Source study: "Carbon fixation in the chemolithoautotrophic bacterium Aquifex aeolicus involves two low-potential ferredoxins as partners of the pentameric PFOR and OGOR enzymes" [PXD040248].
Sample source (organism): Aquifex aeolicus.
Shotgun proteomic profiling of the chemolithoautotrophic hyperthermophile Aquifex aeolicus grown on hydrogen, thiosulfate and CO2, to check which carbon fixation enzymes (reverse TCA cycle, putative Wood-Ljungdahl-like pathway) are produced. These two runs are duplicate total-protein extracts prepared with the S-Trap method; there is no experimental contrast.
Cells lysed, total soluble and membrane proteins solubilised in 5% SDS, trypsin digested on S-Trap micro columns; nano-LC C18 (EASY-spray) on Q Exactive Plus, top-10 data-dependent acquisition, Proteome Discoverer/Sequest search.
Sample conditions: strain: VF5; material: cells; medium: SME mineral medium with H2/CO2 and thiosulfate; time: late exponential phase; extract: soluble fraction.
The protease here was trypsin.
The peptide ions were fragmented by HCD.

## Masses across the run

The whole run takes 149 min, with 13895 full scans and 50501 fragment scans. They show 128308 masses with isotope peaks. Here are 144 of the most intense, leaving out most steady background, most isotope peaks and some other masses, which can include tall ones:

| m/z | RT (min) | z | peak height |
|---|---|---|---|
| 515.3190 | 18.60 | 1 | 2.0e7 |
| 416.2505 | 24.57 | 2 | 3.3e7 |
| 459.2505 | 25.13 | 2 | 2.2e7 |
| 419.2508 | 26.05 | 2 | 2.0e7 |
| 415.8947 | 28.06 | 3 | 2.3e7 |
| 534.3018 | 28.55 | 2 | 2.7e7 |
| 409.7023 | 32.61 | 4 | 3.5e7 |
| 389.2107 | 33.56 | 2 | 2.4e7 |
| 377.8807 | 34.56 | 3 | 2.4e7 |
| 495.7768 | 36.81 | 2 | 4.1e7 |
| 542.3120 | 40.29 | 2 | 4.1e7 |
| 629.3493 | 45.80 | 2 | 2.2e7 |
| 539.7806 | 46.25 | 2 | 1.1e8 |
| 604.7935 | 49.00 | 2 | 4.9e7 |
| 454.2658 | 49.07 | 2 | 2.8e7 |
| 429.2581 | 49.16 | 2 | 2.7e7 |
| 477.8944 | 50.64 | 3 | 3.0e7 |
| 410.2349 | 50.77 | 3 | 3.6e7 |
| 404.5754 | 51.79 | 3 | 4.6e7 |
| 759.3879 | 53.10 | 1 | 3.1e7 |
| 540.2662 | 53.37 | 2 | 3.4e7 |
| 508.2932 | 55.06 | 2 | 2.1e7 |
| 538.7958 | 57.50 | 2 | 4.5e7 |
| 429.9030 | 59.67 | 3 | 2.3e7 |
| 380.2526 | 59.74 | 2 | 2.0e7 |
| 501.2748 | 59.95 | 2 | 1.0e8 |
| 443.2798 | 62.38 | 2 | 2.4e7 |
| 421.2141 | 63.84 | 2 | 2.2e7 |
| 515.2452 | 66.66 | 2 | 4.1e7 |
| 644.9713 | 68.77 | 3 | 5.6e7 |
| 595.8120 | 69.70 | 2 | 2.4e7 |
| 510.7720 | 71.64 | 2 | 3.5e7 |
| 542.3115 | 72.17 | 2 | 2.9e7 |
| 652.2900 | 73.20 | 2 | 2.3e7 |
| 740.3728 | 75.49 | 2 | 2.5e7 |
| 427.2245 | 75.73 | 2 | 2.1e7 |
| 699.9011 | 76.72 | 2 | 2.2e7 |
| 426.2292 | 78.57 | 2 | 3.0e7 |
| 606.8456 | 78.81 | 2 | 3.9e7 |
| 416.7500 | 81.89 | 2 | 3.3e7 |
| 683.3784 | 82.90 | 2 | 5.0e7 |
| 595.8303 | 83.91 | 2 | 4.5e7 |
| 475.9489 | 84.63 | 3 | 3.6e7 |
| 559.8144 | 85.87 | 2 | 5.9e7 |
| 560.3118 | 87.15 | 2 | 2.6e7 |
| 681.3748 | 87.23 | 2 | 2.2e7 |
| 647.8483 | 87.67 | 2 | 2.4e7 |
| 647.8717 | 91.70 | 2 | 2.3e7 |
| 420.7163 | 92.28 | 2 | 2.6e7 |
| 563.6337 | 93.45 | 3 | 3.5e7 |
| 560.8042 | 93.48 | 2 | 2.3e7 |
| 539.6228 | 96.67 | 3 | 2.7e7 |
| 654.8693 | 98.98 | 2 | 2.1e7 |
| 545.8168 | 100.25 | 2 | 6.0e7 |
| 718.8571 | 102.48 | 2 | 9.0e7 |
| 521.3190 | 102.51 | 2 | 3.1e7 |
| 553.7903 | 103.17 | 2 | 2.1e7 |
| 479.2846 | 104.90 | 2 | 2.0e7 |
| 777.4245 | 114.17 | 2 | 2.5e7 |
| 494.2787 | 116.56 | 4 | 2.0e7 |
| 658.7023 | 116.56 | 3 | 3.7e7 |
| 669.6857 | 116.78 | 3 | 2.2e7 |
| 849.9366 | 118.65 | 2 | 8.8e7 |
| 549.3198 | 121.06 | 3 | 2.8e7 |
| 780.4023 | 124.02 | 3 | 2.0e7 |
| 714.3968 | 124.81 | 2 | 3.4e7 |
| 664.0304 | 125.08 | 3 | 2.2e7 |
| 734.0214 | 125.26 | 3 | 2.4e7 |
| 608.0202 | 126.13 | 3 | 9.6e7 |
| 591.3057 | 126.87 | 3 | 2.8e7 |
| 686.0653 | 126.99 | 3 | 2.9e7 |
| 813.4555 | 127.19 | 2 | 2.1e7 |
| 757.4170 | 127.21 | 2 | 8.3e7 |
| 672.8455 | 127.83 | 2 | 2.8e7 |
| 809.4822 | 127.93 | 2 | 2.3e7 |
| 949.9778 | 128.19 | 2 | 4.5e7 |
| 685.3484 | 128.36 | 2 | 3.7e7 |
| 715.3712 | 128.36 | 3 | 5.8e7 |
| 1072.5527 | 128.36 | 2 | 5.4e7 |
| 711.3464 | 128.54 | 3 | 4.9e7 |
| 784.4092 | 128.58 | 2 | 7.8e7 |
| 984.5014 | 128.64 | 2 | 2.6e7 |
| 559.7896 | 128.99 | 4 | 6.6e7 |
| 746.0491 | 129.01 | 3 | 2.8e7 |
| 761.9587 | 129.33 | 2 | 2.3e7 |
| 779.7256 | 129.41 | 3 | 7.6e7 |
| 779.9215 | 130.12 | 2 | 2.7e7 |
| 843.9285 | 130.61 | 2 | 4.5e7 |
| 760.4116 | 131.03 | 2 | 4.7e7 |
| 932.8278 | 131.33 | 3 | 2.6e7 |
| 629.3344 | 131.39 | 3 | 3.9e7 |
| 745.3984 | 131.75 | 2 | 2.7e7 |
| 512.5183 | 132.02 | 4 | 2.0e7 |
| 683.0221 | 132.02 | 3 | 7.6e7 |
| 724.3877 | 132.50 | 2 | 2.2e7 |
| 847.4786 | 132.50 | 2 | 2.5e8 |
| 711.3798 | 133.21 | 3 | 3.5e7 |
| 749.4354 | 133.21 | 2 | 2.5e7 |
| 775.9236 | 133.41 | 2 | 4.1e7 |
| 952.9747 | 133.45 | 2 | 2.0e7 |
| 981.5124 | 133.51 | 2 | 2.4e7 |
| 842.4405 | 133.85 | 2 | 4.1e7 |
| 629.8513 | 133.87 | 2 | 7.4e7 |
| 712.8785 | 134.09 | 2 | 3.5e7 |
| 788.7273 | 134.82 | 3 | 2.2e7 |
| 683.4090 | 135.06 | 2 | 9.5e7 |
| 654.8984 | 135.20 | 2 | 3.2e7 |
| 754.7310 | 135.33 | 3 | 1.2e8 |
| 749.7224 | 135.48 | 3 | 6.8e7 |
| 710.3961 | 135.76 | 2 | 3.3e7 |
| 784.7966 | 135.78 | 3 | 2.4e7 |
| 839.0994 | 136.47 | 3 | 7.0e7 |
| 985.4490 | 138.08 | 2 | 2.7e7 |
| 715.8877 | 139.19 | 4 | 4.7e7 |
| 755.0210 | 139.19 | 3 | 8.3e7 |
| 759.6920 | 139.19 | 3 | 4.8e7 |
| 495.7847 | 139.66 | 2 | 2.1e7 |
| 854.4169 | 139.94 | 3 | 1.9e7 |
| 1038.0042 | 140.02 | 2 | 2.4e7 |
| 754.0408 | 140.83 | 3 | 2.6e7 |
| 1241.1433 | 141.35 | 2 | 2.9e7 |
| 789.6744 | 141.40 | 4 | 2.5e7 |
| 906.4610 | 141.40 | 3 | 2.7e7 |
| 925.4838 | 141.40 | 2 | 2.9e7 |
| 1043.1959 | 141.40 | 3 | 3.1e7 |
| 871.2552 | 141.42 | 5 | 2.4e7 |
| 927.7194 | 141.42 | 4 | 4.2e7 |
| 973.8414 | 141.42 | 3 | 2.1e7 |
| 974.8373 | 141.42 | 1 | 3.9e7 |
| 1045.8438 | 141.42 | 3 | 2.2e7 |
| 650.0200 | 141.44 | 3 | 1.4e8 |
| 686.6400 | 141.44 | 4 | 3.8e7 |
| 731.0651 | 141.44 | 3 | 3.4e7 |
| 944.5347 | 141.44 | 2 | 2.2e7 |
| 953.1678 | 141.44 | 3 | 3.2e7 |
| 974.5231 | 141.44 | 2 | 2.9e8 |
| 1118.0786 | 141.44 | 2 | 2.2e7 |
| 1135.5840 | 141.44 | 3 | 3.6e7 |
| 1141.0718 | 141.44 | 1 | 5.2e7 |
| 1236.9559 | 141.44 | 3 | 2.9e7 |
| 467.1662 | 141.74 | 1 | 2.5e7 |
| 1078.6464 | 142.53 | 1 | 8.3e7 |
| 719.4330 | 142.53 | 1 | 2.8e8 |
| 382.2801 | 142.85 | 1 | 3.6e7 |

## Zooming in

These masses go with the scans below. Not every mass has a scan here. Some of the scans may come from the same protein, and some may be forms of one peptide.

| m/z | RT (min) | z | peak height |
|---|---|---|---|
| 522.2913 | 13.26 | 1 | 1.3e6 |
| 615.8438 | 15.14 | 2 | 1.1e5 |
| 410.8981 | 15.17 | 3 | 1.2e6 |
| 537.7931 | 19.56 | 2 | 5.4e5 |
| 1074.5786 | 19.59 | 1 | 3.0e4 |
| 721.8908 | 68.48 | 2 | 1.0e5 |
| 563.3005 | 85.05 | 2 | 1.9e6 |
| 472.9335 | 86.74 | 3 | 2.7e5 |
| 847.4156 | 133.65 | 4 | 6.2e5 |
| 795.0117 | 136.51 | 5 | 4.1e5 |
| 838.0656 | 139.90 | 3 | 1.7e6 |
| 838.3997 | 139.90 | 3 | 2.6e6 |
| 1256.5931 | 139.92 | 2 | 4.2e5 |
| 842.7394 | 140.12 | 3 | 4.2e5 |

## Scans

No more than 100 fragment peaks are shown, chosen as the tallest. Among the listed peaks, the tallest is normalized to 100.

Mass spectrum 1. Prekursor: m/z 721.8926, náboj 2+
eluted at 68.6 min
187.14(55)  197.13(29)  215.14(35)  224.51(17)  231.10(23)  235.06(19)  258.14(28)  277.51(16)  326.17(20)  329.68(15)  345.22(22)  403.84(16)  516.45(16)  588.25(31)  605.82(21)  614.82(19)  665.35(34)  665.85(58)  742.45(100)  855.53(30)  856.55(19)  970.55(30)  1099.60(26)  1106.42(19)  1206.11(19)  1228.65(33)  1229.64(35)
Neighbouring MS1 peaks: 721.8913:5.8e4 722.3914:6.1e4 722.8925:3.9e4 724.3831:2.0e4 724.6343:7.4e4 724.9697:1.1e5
Peak labels:
742.45 y6
855.53 y7
970.55 y8
1099.60 y9
1228.65 y10
614.82 y10^2
665.35 y11^2
215.14 b2
588.25 b5
258.14 y2-17
605.82 y10-18^2
197.13 b2-18
326.17 b3-18
187.14 a2
231.10 int(TE)
Putative peptide: ITEEDLPKIEQK - 0.99

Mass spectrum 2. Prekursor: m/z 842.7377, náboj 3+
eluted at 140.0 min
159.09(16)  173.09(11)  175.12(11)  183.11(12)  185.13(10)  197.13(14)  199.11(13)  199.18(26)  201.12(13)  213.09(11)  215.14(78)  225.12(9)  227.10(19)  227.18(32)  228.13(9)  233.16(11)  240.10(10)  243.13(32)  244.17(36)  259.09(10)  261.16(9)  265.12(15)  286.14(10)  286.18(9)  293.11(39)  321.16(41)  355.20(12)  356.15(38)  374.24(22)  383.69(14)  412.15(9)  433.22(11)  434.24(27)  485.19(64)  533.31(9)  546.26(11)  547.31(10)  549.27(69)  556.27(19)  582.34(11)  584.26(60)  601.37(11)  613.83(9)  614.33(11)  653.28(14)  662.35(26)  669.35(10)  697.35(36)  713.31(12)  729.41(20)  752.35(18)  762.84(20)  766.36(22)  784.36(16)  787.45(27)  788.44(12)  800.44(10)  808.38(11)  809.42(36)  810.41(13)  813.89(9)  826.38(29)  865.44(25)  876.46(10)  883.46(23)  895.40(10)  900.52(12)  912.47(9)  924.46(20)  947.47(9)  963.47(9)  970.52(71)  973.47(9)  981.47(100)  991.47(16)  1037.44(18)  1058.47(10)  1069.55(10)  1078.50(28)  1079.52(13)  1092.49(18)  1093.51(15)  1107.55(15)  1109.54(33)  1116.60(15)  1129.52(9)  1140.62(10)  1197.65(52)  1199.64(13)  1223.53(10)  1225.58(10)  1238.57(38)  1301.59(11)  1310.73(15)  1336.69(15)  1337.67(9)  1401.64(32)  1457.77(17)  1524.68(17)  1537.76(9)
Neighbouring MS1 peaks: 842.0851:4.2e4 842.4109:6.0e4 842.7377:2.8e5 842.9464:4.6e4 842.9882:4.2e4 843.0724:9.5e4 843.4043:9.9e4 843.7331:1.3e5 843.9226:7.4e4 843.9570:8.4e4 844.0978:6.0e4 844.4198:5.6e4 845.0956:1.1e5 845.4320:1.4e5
Peak labels:
321.16 y2
434.24 y3
549.27 y4
662.35 y5
809.42 y6
924.46 y7
981.47 y8
1109.54 y9
1238.57 y10
1401.64 y11
243.13 b2
826.38 b7
963.47 y8-18
1092.49 y9-17
546.26 y9-18^2
225.12 b2-18
808.38 b7-18
1107.55 b10-18
215.14 a2
356.15 int(PEE)
485.19 int(PEEE)
584.26 int(PEEEV)
Putative peptide: EIPEEEVISVYEQGDFIDLC(+71.04)K - 0.75

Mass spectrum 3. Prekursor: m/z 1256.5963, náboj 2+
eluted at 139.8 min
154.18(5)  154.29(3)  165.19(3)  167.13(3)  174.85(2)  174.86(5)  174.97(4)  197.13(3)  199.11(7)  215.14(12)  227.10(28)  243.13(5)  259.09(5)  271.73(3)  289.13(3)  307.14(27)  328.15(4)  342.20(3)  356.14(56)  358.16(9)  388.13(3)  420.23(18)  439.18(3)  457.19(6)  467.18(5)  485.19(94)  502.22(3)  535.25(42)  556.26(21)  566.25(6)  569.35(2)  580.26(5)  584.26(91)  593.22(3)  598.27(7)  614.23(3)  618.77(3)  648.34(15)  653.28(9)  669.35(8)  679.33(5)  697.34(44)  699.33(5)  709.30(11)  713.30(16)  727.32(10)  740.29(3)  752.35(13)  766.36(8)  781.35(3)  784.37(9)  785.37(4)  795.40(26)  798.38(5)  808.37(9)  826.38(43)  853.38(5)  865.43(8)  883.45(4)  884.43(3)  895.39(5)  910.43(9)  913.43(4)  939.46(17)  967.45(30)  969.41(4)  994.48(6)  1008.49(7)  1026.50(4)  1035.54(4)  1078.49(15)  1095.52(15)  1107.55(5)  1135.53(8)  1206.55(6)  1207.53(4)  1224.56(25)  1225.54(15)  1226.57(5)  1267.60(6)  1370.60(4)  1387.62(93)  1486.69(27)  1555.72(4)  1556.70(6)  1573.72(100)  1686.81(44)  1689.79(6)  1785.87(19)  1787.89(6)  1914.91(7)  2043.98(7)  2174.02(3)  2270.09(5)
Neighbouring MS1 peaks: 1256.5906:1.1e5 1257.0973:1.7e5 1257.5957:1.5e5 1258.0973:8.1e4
Peak labels:
307.14 y2
420.23 y3
535.25 y4
648.34 y5
795.40 y6
910.43 y7
967.45 y8
1095.52 y9
1224.56 y10
1387.62 y11
1486.69 y12
1573.72 y13
1686.81 y14
1785.87 y15
1914.91 y16
2043.98 y17
1135.53 y19^2
243.13 b2
598.27 b5
727.32 b6
826.38 b7
939.46 b8
1026.50 b9
289.13 y2-18
1078.49 y9-17
1206.55 y10-18
1207.53 y10-17
1370.60 y11-17
1555.72 y13-18
1556.70 y13-17
884.43 y15-18^2
580.26 b5-18
709.30 b6-18
808.37 b7-18
1008.49 b9-18
1107.55 b10-18
215.14 a2
798.38 a7
199.11 int(PE-28)
227.10 int(PE)
259.09 int(EE)
342.20 int(EVI)
356.14 int(PEE)
358.16 int(EEV)
388.13 int(EEE)
485.19 int(PEEE)
584.26 int(PEEEV)
697.34 int(PEEEVI)
Putative peptide: EIPEEEVISVYEQGDFIDLC(+57.02)K - 0.99

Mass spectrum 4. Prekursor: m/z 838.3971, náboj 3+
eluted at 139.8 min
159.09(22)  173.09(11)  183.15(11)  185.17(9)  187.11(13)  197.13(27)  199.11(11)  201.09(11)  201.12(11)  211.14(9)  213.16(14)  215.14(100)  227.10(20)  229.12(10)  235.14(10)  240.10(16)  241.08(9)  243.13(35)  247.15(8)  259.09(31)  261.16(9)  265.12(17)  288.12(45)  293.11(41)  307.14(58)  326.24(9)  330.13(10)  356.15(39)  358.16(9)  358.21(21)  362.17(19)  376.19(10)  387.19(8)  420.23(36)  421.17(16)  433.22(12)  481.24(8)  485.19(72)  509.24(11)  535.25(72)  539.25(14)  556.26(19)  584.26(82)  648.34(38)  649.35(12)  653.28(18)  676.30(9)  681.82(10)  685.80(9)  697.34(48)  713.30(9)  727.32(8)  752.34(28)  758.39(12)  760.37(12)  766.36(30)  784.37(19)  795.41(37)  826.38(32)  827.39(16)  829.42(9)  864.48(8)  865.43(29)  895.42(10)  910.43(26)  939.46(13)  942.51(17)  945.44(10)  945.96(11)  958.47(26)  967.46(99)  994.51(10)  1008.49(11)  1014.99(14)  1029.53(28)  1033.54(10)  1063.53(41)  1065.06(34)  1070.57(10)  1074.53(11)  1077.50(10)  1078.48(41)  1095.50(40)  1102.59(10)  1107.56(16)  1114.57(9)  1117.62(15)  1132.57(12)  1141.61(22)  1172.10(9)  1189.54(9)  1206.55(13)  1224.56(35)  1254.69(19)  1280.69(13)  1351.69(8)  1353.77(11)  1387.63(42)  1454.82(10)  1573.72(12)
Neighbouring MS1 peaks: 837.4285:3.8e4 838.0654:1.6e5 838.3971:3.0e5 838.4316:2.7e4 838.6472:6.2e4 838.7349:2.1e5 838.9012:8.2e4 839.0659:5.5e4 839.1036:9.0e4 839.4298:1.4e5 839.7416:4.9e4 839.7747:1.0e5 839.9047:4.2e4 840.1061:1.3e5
Peak labels:
307.14 y2
420.23 y3
535.25 y4
648.34 y5
795.41 y6
910.43 y7
967.46 y8
1224.56 y10
1387.63 y11
1573.72 y13
243.13 b2
727.32 b6
826.38 b7
939.46 b8
1077.50 y9-18
1078.48 y9-17
539.25 y9-18^2
1206.55 y10-18
685.80 y11-17^2
1008.49 b9-18
1107.56 b10-18
215.14 a2
356.15 int(PEE)
376.19 int(DFI)
421.17 int(YEQ)
485.19 int(PEEE)
584.26 int(PEEEV)
697.34 int(PEEEVI)
Putative peptide: EIPEEEVISVYEQGDFIDLC(+57.02)K selected as M+1 - 0.99

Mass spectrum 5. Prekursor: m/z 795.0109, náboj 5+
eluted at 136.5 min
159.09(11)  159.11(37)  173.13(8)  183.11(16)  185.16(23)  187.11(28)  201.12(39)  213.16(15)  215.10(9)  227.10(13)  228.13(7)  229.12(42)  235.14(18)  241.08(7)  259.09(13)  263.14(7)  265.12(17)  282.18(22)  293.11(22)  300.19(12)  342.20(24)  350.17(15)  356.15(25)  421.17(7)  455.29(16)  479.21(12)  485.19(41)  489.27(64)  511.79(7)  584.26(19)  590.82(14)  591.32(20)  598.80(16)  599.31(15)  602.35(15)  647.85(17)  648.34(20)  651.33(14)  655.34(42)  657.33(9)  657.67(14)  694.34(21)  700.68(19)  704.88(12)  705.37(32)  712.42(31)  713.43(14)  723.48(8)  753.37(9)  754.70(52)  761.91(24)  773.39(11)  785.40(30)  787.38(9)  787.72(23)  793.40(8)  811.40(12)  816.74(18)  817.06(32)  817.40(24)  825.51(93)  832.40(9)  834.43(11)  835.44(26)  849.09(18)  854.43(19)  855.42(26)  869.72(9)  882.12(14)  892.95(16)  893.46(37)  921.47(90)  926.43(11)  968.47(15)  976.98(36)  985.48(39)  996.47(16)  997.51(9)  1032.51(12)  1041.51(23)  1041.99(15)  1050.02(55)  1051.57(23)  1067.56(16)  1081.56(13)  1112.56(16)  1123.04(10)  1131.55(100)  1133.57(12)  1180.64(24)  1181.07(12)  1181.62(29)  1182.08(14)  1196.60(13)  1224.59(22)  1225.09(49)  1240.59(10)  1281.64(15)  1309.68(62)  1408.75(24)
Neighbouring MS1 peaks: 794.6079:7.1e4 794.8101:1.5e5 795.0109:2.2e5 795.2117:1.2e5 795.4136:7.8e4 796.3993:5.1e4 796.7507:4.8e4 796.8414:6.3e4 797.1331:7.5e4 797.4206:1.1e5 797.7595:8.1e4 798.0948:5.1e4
Peak labels:
489.27 y5
602.35 y6
1181.62 y11
647.85 y12^2
705.37 y13^2
761.91 y14^2
835.44 y15^2
892.95 y16^2
921.47 y17^2
985.48 y18^2
657.33 y18^3
1050.02 y19^2
1131.55 y20^2
754.70 y20^3
1181.07 y21^2
787.72 y21^3
1224.59 y22^2
816.74 y22^3
854.43 y23^3
229.12 b2
342.20 b3
455.29 b4
712.42 b6
825.51 b7
1180.64 b10
590.82 b10^2
1309.68 b11
655.34 b11^2
1408.75 b12
704.88 b12^2
187.11 y2-17
976.98 y18-17^2
1041.51 y19-17^2
1123.04 y20-17^2
201.12 a2
185.16 int(VI-28)
213.16 int(VI)
227.10 int(PE)
235.14 int(VY-28)
241.08 int(EE-18)
259.09 int(EE)
263.14 int(VY)
265.12 int(YE-28)
282.18 int(VIS-18)
293.11 int(YE)
300.19 int(VIS)
350.17 int(SVY)
356.15 int(PEE)
421.17 int(YEQ)
479.21 int(SVYE)
485.19 int(PEEE)
584.26 int(PEEEV)
591.32 b10^2 iso1
657.67 y18^3 iso1
893.46 y16^2 iso1
1225.09 y22^2 iso1
Putative peptide: IDIIKEIPEEEVISVYEQGDFIDLC(+57.02)KGPHLPSTGK selected as M+2 - 0.99

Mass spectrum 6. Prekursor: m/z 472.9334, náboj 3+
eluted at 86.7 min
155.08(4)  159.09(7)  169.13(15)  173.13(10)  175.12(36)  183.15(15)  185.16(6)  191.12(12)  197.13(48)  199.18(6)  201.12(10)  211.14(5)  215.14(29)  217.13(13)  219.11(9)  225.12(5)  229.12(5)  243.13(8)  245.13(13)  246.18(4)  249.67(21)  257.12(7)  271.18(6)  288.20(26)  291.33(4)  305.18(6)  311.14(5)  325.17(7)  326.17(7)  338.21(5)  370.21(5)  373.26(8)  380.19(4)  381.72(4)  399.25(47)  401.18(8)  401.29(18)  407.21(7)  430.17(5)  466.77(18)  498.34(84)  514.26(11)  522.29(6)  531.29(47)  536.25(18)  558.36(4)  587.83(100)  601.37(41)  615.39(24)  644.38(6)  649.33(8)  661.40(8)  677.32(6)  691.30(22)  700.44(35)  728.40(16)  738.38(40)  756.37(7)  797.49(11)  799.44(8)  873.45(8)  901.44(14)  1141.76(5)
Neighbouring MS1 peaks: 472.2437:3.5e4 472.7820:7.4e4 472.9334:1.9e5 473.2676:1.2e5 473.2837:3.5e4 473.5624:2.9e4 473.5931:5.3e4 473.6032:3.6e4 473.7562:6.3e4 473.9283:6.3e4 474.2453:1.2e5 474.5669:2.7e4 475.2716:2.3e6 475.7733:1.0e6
Peak labels:
175.12 y1
288.20 y2
401.29 y3
498.34 y4
249.67 y4^2
661.40 y5
466.77 y7^2
531.29 y8^2
587.83 y9^2
243.13 b2
271.18 y2-17
522.29 y8-18^2
225.12 b2-18
338.21 b3-18
738.38 b6-18
901.44 b7-18
215.14 a2
183.15 int(PI-28)
211.14 int(PI)
401.18 int(ERD)
514.26 int(IERD)
Putative peptide: EIIERDYPILR - 0.99

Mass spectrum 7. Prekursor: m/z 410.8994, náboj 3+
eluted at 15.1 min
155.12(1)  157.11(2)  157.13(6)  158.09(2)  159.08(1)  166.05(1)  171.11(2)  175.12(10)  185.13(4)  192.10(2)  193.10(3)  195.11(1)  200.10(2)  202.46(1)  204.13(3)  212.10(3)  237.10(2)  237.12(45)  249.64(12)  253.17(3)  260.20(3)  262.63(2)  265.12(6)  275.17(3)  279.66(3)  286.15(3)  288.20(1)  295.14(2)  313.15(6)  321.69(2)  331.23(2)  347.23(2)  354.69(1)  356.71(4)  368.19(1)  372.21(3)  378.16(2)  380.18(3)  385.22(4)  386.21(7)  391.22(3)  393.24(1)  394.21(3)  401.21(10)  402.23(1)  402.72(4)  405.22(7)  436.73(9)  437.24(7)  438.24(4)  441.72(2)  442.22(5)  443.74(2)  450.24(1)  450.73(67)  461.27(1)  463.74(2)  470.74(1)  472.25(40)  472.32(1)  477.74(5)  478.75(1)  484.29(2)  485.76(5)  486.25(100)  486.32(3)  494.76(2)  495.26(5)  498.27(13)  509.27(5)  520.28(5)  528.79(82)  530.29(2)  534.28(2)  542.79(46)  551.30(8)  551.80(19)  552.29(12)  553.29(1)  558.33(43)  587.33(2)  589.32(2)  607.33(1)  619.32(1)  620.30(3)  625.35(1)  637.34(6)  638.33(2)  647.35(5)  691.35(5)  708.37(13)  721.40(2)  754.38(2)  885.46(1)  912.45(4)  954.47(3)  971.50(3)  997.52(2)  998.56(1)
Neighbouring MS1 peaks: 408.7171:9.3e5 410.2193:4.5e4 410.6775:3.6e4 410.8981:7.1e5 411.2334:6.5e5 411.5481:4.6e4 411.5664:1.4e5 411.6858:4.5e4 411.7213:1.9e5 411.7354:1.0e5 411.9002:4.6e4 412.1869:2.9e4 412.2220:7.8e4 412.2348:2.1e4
Peak labels:
260.20 y2
331.23 y3
589.32 y5
286.15 b2
321.69 b5^2
386.21 b6^2
450.73 b7^2
971.50 b8
486.25 b8^2
542.79 b9^2
528.79 y9-18^2
625.35 b5-17
754.38 b6-17
441.72 b7-18^2
442.22 b7-17^2
954.47 b8-17
477.74 b8-17^2
534.28 b9-17^2
405.22 prec-17^3
157.13 int(AI-28)
185.13 int(AI)
Putative peptide: RELSREEAIK - 0.95

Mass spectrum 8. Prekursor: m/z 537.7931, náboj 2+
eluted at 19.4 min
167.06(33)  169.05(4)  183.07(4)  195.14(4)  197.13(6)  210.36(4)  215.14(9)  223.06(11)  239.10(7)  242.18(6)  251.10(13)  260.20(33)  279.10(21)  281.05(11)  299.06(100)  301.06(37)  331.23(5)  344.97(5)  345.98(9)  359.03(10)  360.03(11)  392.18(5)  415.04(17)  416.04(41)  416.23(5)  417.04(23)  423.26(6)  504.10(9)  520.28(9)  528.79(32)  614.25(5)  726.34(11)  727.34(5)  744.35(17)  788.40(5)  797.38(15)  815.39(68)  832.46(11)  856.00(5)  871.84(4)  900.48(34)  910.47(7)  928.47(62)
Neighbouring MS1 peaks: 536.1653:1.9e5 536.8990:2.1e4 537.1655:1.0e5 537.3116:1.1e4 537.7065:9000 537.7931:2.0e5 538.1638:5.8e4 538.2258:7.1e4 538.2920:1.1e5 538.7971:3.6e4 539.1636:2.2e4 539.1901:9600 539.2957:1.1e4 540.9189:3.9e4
Relative to scan 7, this peptide measures about 156.10 Da lighter. Shared peaks include scan 7's y2 and y3. Shifted by that mass: scan 7's b8 to 815.39 (b7 here).
Peak labels:
260.20 y2
331.23 y3
832.46 y7
744.35 b6
815.39 b7
928.47 b8
242.18 y2-18
726.34 b6-18
797.38 b7-18
215.14 a2
900.48 a8
528.79 prec-18^2
Putative peptide: ELSREEAIK - 0.95

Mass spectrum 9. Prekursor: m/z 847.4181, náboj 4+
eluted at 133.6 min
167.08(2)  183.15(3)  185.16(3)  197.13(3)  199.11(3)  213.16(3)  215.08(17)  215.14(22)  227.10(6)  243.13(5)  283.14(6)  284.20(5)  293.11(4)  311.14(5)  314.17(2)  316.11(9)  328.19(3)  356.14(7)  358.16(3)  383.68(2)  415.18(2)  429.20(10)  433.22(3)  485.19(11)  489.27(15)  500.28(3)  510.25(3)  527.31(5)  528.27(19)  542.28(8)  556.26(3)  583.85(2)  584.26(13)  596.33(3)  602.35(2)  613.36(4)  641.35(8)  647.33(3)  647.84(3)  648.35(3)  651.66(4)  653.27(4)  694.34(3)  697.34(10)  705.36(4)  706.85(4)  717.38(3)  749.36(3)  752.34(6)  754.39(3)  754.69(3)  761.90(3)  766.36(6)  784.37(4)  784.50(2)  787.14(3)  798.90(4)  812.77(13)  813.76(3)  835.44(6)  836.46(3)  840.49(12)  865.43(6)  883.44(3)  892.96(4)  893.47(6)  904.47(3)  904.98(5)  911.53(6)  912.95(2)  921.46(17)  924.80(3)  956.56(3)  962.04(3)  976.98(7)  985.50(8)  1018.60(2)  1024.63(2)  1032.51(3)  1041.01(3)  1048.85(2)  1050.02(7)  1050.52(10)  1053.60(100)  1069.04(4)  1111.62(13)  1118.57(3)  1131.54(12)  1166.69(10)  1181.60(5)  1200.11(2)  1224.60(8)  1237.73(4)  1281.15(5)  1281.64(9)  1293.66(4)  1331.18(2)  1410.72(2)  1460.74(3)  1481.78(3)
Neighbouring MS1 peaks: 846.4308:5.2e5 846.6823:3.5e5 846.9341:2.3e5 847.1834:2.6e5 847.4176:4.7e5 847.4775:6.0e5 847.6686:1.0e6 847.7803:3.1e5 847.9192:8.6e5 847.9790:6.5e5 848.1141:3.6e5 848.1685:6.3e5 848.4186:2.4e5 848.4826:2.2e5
Peak labels:
489.27 y5
602.35 y6
836.46 y8
893.47 y9
1181.60 y11
647.84 y12^2
705.36 y13^2
761.90 y14^2
835.44 y15^2
892.96 y16^2
921.46 y17^2
985.50 y18^2
1050.02 y19^2
1131.54 y20^2
754.69 y20^3
1224.60 y22^2
1281.15 y23^2
1048.85 y28^3
243.13 b2
912.95 y17-17^2
976.98 y18-17^2
1041.01 y19-18^2
215.14 a2
356.14 int(PEE)
358.16 int(EEV)
485.19 int(PEEE)
584.26 int(PEEEV)
697.34 int(PEEEVI)
1050.52 y19^2 iso1
Putative peptide: EIPEEEVISVYEQGDFIDLC(+57.02)KGPHLPSTGK - 0.99
Likely co-fragmented peptide: VLDEALPGDNIGVLLR (2+), giving b2 213.16, b3 328.19, b5 528.27, b6 641.35, y7 784.50, y9 956.56, y10 1053.60, y11 1166.69

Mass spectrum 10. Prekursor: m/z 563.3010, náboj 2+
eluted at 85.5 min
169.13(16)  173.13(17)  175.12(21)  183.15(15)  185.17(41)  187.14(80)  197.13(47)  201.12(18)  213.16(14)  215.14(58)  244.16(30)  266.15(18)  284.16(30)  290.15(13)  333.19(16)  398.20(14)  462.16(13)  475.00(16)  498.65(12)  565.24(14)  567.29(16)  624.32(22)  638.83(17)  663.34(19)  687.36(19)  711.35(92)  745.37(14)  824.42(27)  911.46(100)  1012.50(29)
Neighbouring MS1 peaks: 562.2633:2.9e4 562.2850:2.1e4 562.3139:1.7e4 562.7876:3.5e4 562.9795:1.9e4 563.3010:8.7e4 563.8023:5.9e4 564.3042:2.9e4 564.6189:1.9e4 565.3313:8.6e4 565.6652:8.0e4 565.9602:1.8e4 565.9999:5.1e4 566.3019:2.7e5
Peak labels:
333.19 y2
567.29 y4
624.32 y5
711.35 y6
824.42 y7
911.46 y8
1012.50 y9
215.14 b2
197.13 b2-18
284.16 b3-18
187.14 a2
173.13 int(SI-28)
201.12 int(SI)
Putative peptide: LTSISGAYWK - 0.99

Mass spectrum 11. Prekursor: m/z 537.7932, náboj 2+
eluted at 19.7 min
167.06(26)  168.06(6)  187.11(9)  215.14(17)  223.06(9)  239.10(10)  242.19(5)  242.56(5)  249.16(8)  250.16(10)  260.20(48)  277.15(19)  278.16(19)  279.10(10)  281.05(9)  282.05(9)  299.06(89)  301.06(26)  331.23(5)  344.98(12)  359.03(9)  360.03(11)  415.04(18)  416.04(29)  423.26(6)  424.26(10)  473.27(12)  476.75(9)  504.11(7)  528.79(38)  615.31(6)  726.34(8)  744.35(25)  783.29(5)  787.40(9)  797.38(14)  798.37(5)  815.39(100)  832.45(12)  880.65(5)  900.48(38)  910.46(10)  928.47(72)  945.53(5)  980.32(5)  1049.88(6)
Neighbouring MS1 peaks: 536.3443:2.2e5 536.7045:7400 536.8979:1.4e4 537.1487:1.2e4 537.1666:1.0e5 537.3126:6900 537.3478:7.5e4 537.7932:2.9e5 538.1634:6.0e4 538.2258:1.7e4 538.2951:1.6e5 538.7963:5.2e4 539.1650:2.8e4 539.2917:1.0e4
The same precursor as scan 8 and at about the same time. The peaks in common include scan 8's b6, b7, b8, y2, y3 and y7.
Peak labels:
260.20 y2
331.23 y3
832.45 y7
945.53 y8
473.27 y8^2
615.31 b5
744.35 b6
815.39 b7
928.47 b8
242.19 y2-18
726.34 b6-18
797.38 b7-18
798.37 b7-17
910.46 b8-18
215.14 a2
900.48 a8
528.79 prec-18^2
Putative peptide: ELSREEAIK - 0.99

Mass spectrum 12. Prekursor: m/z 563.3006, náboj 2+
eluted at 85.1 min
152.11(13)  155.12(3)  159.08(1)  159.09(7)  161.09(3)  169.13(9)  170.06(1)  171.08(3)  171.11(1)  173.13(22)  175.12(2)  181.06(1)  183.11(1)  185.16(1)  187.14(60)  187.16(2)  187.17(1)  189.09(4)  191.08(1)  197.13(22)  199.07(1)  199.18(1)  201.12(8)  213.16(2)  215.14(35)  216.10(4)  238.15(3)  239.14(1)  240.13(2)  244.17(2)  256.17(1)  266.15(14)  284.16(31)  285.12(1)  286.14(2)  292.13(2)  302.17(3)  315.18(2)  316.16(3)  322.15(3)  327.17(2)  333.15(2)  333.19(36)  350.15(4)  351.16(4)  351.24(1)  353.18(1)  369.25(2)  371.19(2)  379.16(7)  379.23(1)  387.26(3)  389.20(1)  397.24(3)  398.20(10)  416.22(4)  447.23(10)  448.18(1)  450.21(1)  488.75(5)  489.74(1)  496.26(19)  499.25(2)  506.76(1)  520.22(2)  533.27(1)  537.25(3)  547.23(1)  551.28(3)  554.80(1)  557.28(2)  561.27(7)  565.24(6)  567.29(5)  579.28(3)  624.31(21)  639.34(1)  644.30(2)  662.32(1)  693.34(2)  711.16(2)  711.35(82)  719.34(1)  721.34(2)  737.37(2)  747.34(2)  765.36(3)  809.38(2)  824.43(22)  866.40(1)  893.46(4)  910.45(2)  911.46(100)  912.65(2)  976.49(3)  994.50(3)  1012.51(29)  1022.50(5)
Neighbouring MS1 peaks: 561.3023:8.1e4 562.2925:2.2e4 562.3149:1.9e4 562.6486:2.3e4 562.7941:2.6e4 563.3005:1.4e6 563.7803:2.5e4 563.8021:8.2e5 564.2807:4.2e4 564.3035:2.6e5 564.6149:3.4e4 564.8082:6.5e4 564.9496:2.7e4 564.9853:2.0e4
The same precursor as scan 10 and at about the same time. Recurring here: that scan's b2, y2, y4, y5, y6, y7, y8 and y9.
Peak labels:
333.19 y2
496.26 y3
567.29 y4
624.31 y5
711.35 y6
824.43 y7
911.46 y8
1012.51 y9
506.76 y9^2
215.14 b2
302.17 b3
315.18 y2-18
316.16 y2-17
693.34 y6-18
893.46 y8-18
447.23 y8-18^2
994.50 y9-18
197.13 b2-18
284.16 b3-18
397.24 b4-18
187.14 a2
161.09 int(TS-28)
171.08 int(TS-18)
173.13 int(SI-28)
183.11 int(SI-18)
189.09 int(TS)
201.12 int(SI)
216.10 int(SGA)
292.13 int(GAY)
322.15 int(YW-28)
350.15 int(YW)
379.16 int(SGAY)
389.20 int(TSIS)
159.09 imm. W
Putative peptide: LTSISGAYWK - 0.99

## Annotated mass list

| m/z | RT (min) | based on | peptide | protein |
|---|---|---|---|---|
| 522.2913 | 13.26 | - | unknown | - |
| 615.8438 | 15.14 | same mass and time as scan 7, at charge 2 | RELSREEAIK | thrS |
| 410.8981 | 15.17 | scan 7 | RELSREEAIK | thrS |
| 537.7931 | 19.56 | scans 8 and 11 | ELSREEAIK | thrS |
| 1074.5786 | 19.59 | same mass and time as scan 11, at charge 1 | ELSREEAIK | thrS |
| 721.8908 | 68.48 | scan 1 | ITEEDLPKIEQK | thrS |
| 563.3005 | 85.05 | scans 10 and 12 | LTSISGAYWK | thrS |
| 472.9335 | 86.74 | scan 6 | EIIERDYPILR | thrS |
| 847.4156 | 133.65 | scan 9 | EIPEEEVISVYEQGDFIDLC(+57.02)KGPHLPSTGK | thrS |
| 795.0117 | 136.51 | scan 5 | IDIIKEIPEEEVISVYEQGDFIDLC(+57.02)KGPHLPSTGK selected as M+2 | thrS |
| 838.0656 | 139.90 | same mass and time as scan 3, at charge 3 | EIPEEEVISVYEQGDFIDLC(+57.02)K | thrS |
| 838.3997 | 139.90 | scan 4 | EIPEEEVISVYEQGDFIDLC(+57.02)K selected as M+1 | thrS |
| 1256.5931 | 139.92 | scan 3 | EIPEEEVISVYEQGDFIDLC(+57.02)K | thrS |
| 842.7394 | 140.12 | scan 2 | EIPEEEVISVYEQGDFIDLC(+71.04)K (uncertain) | thrS, if the peptide is right |

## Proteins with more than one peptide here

- Scans 1, 3, 4, 5, 6, 7, 8, 9, 10, 11 and 12: 8 peptides of Threonine--tRNA ligase (thrS, O67583). These scans cover residues 113-124, 127-147, 158-192 and 198-207 of its 638 residues. Scan 2 may belong here too.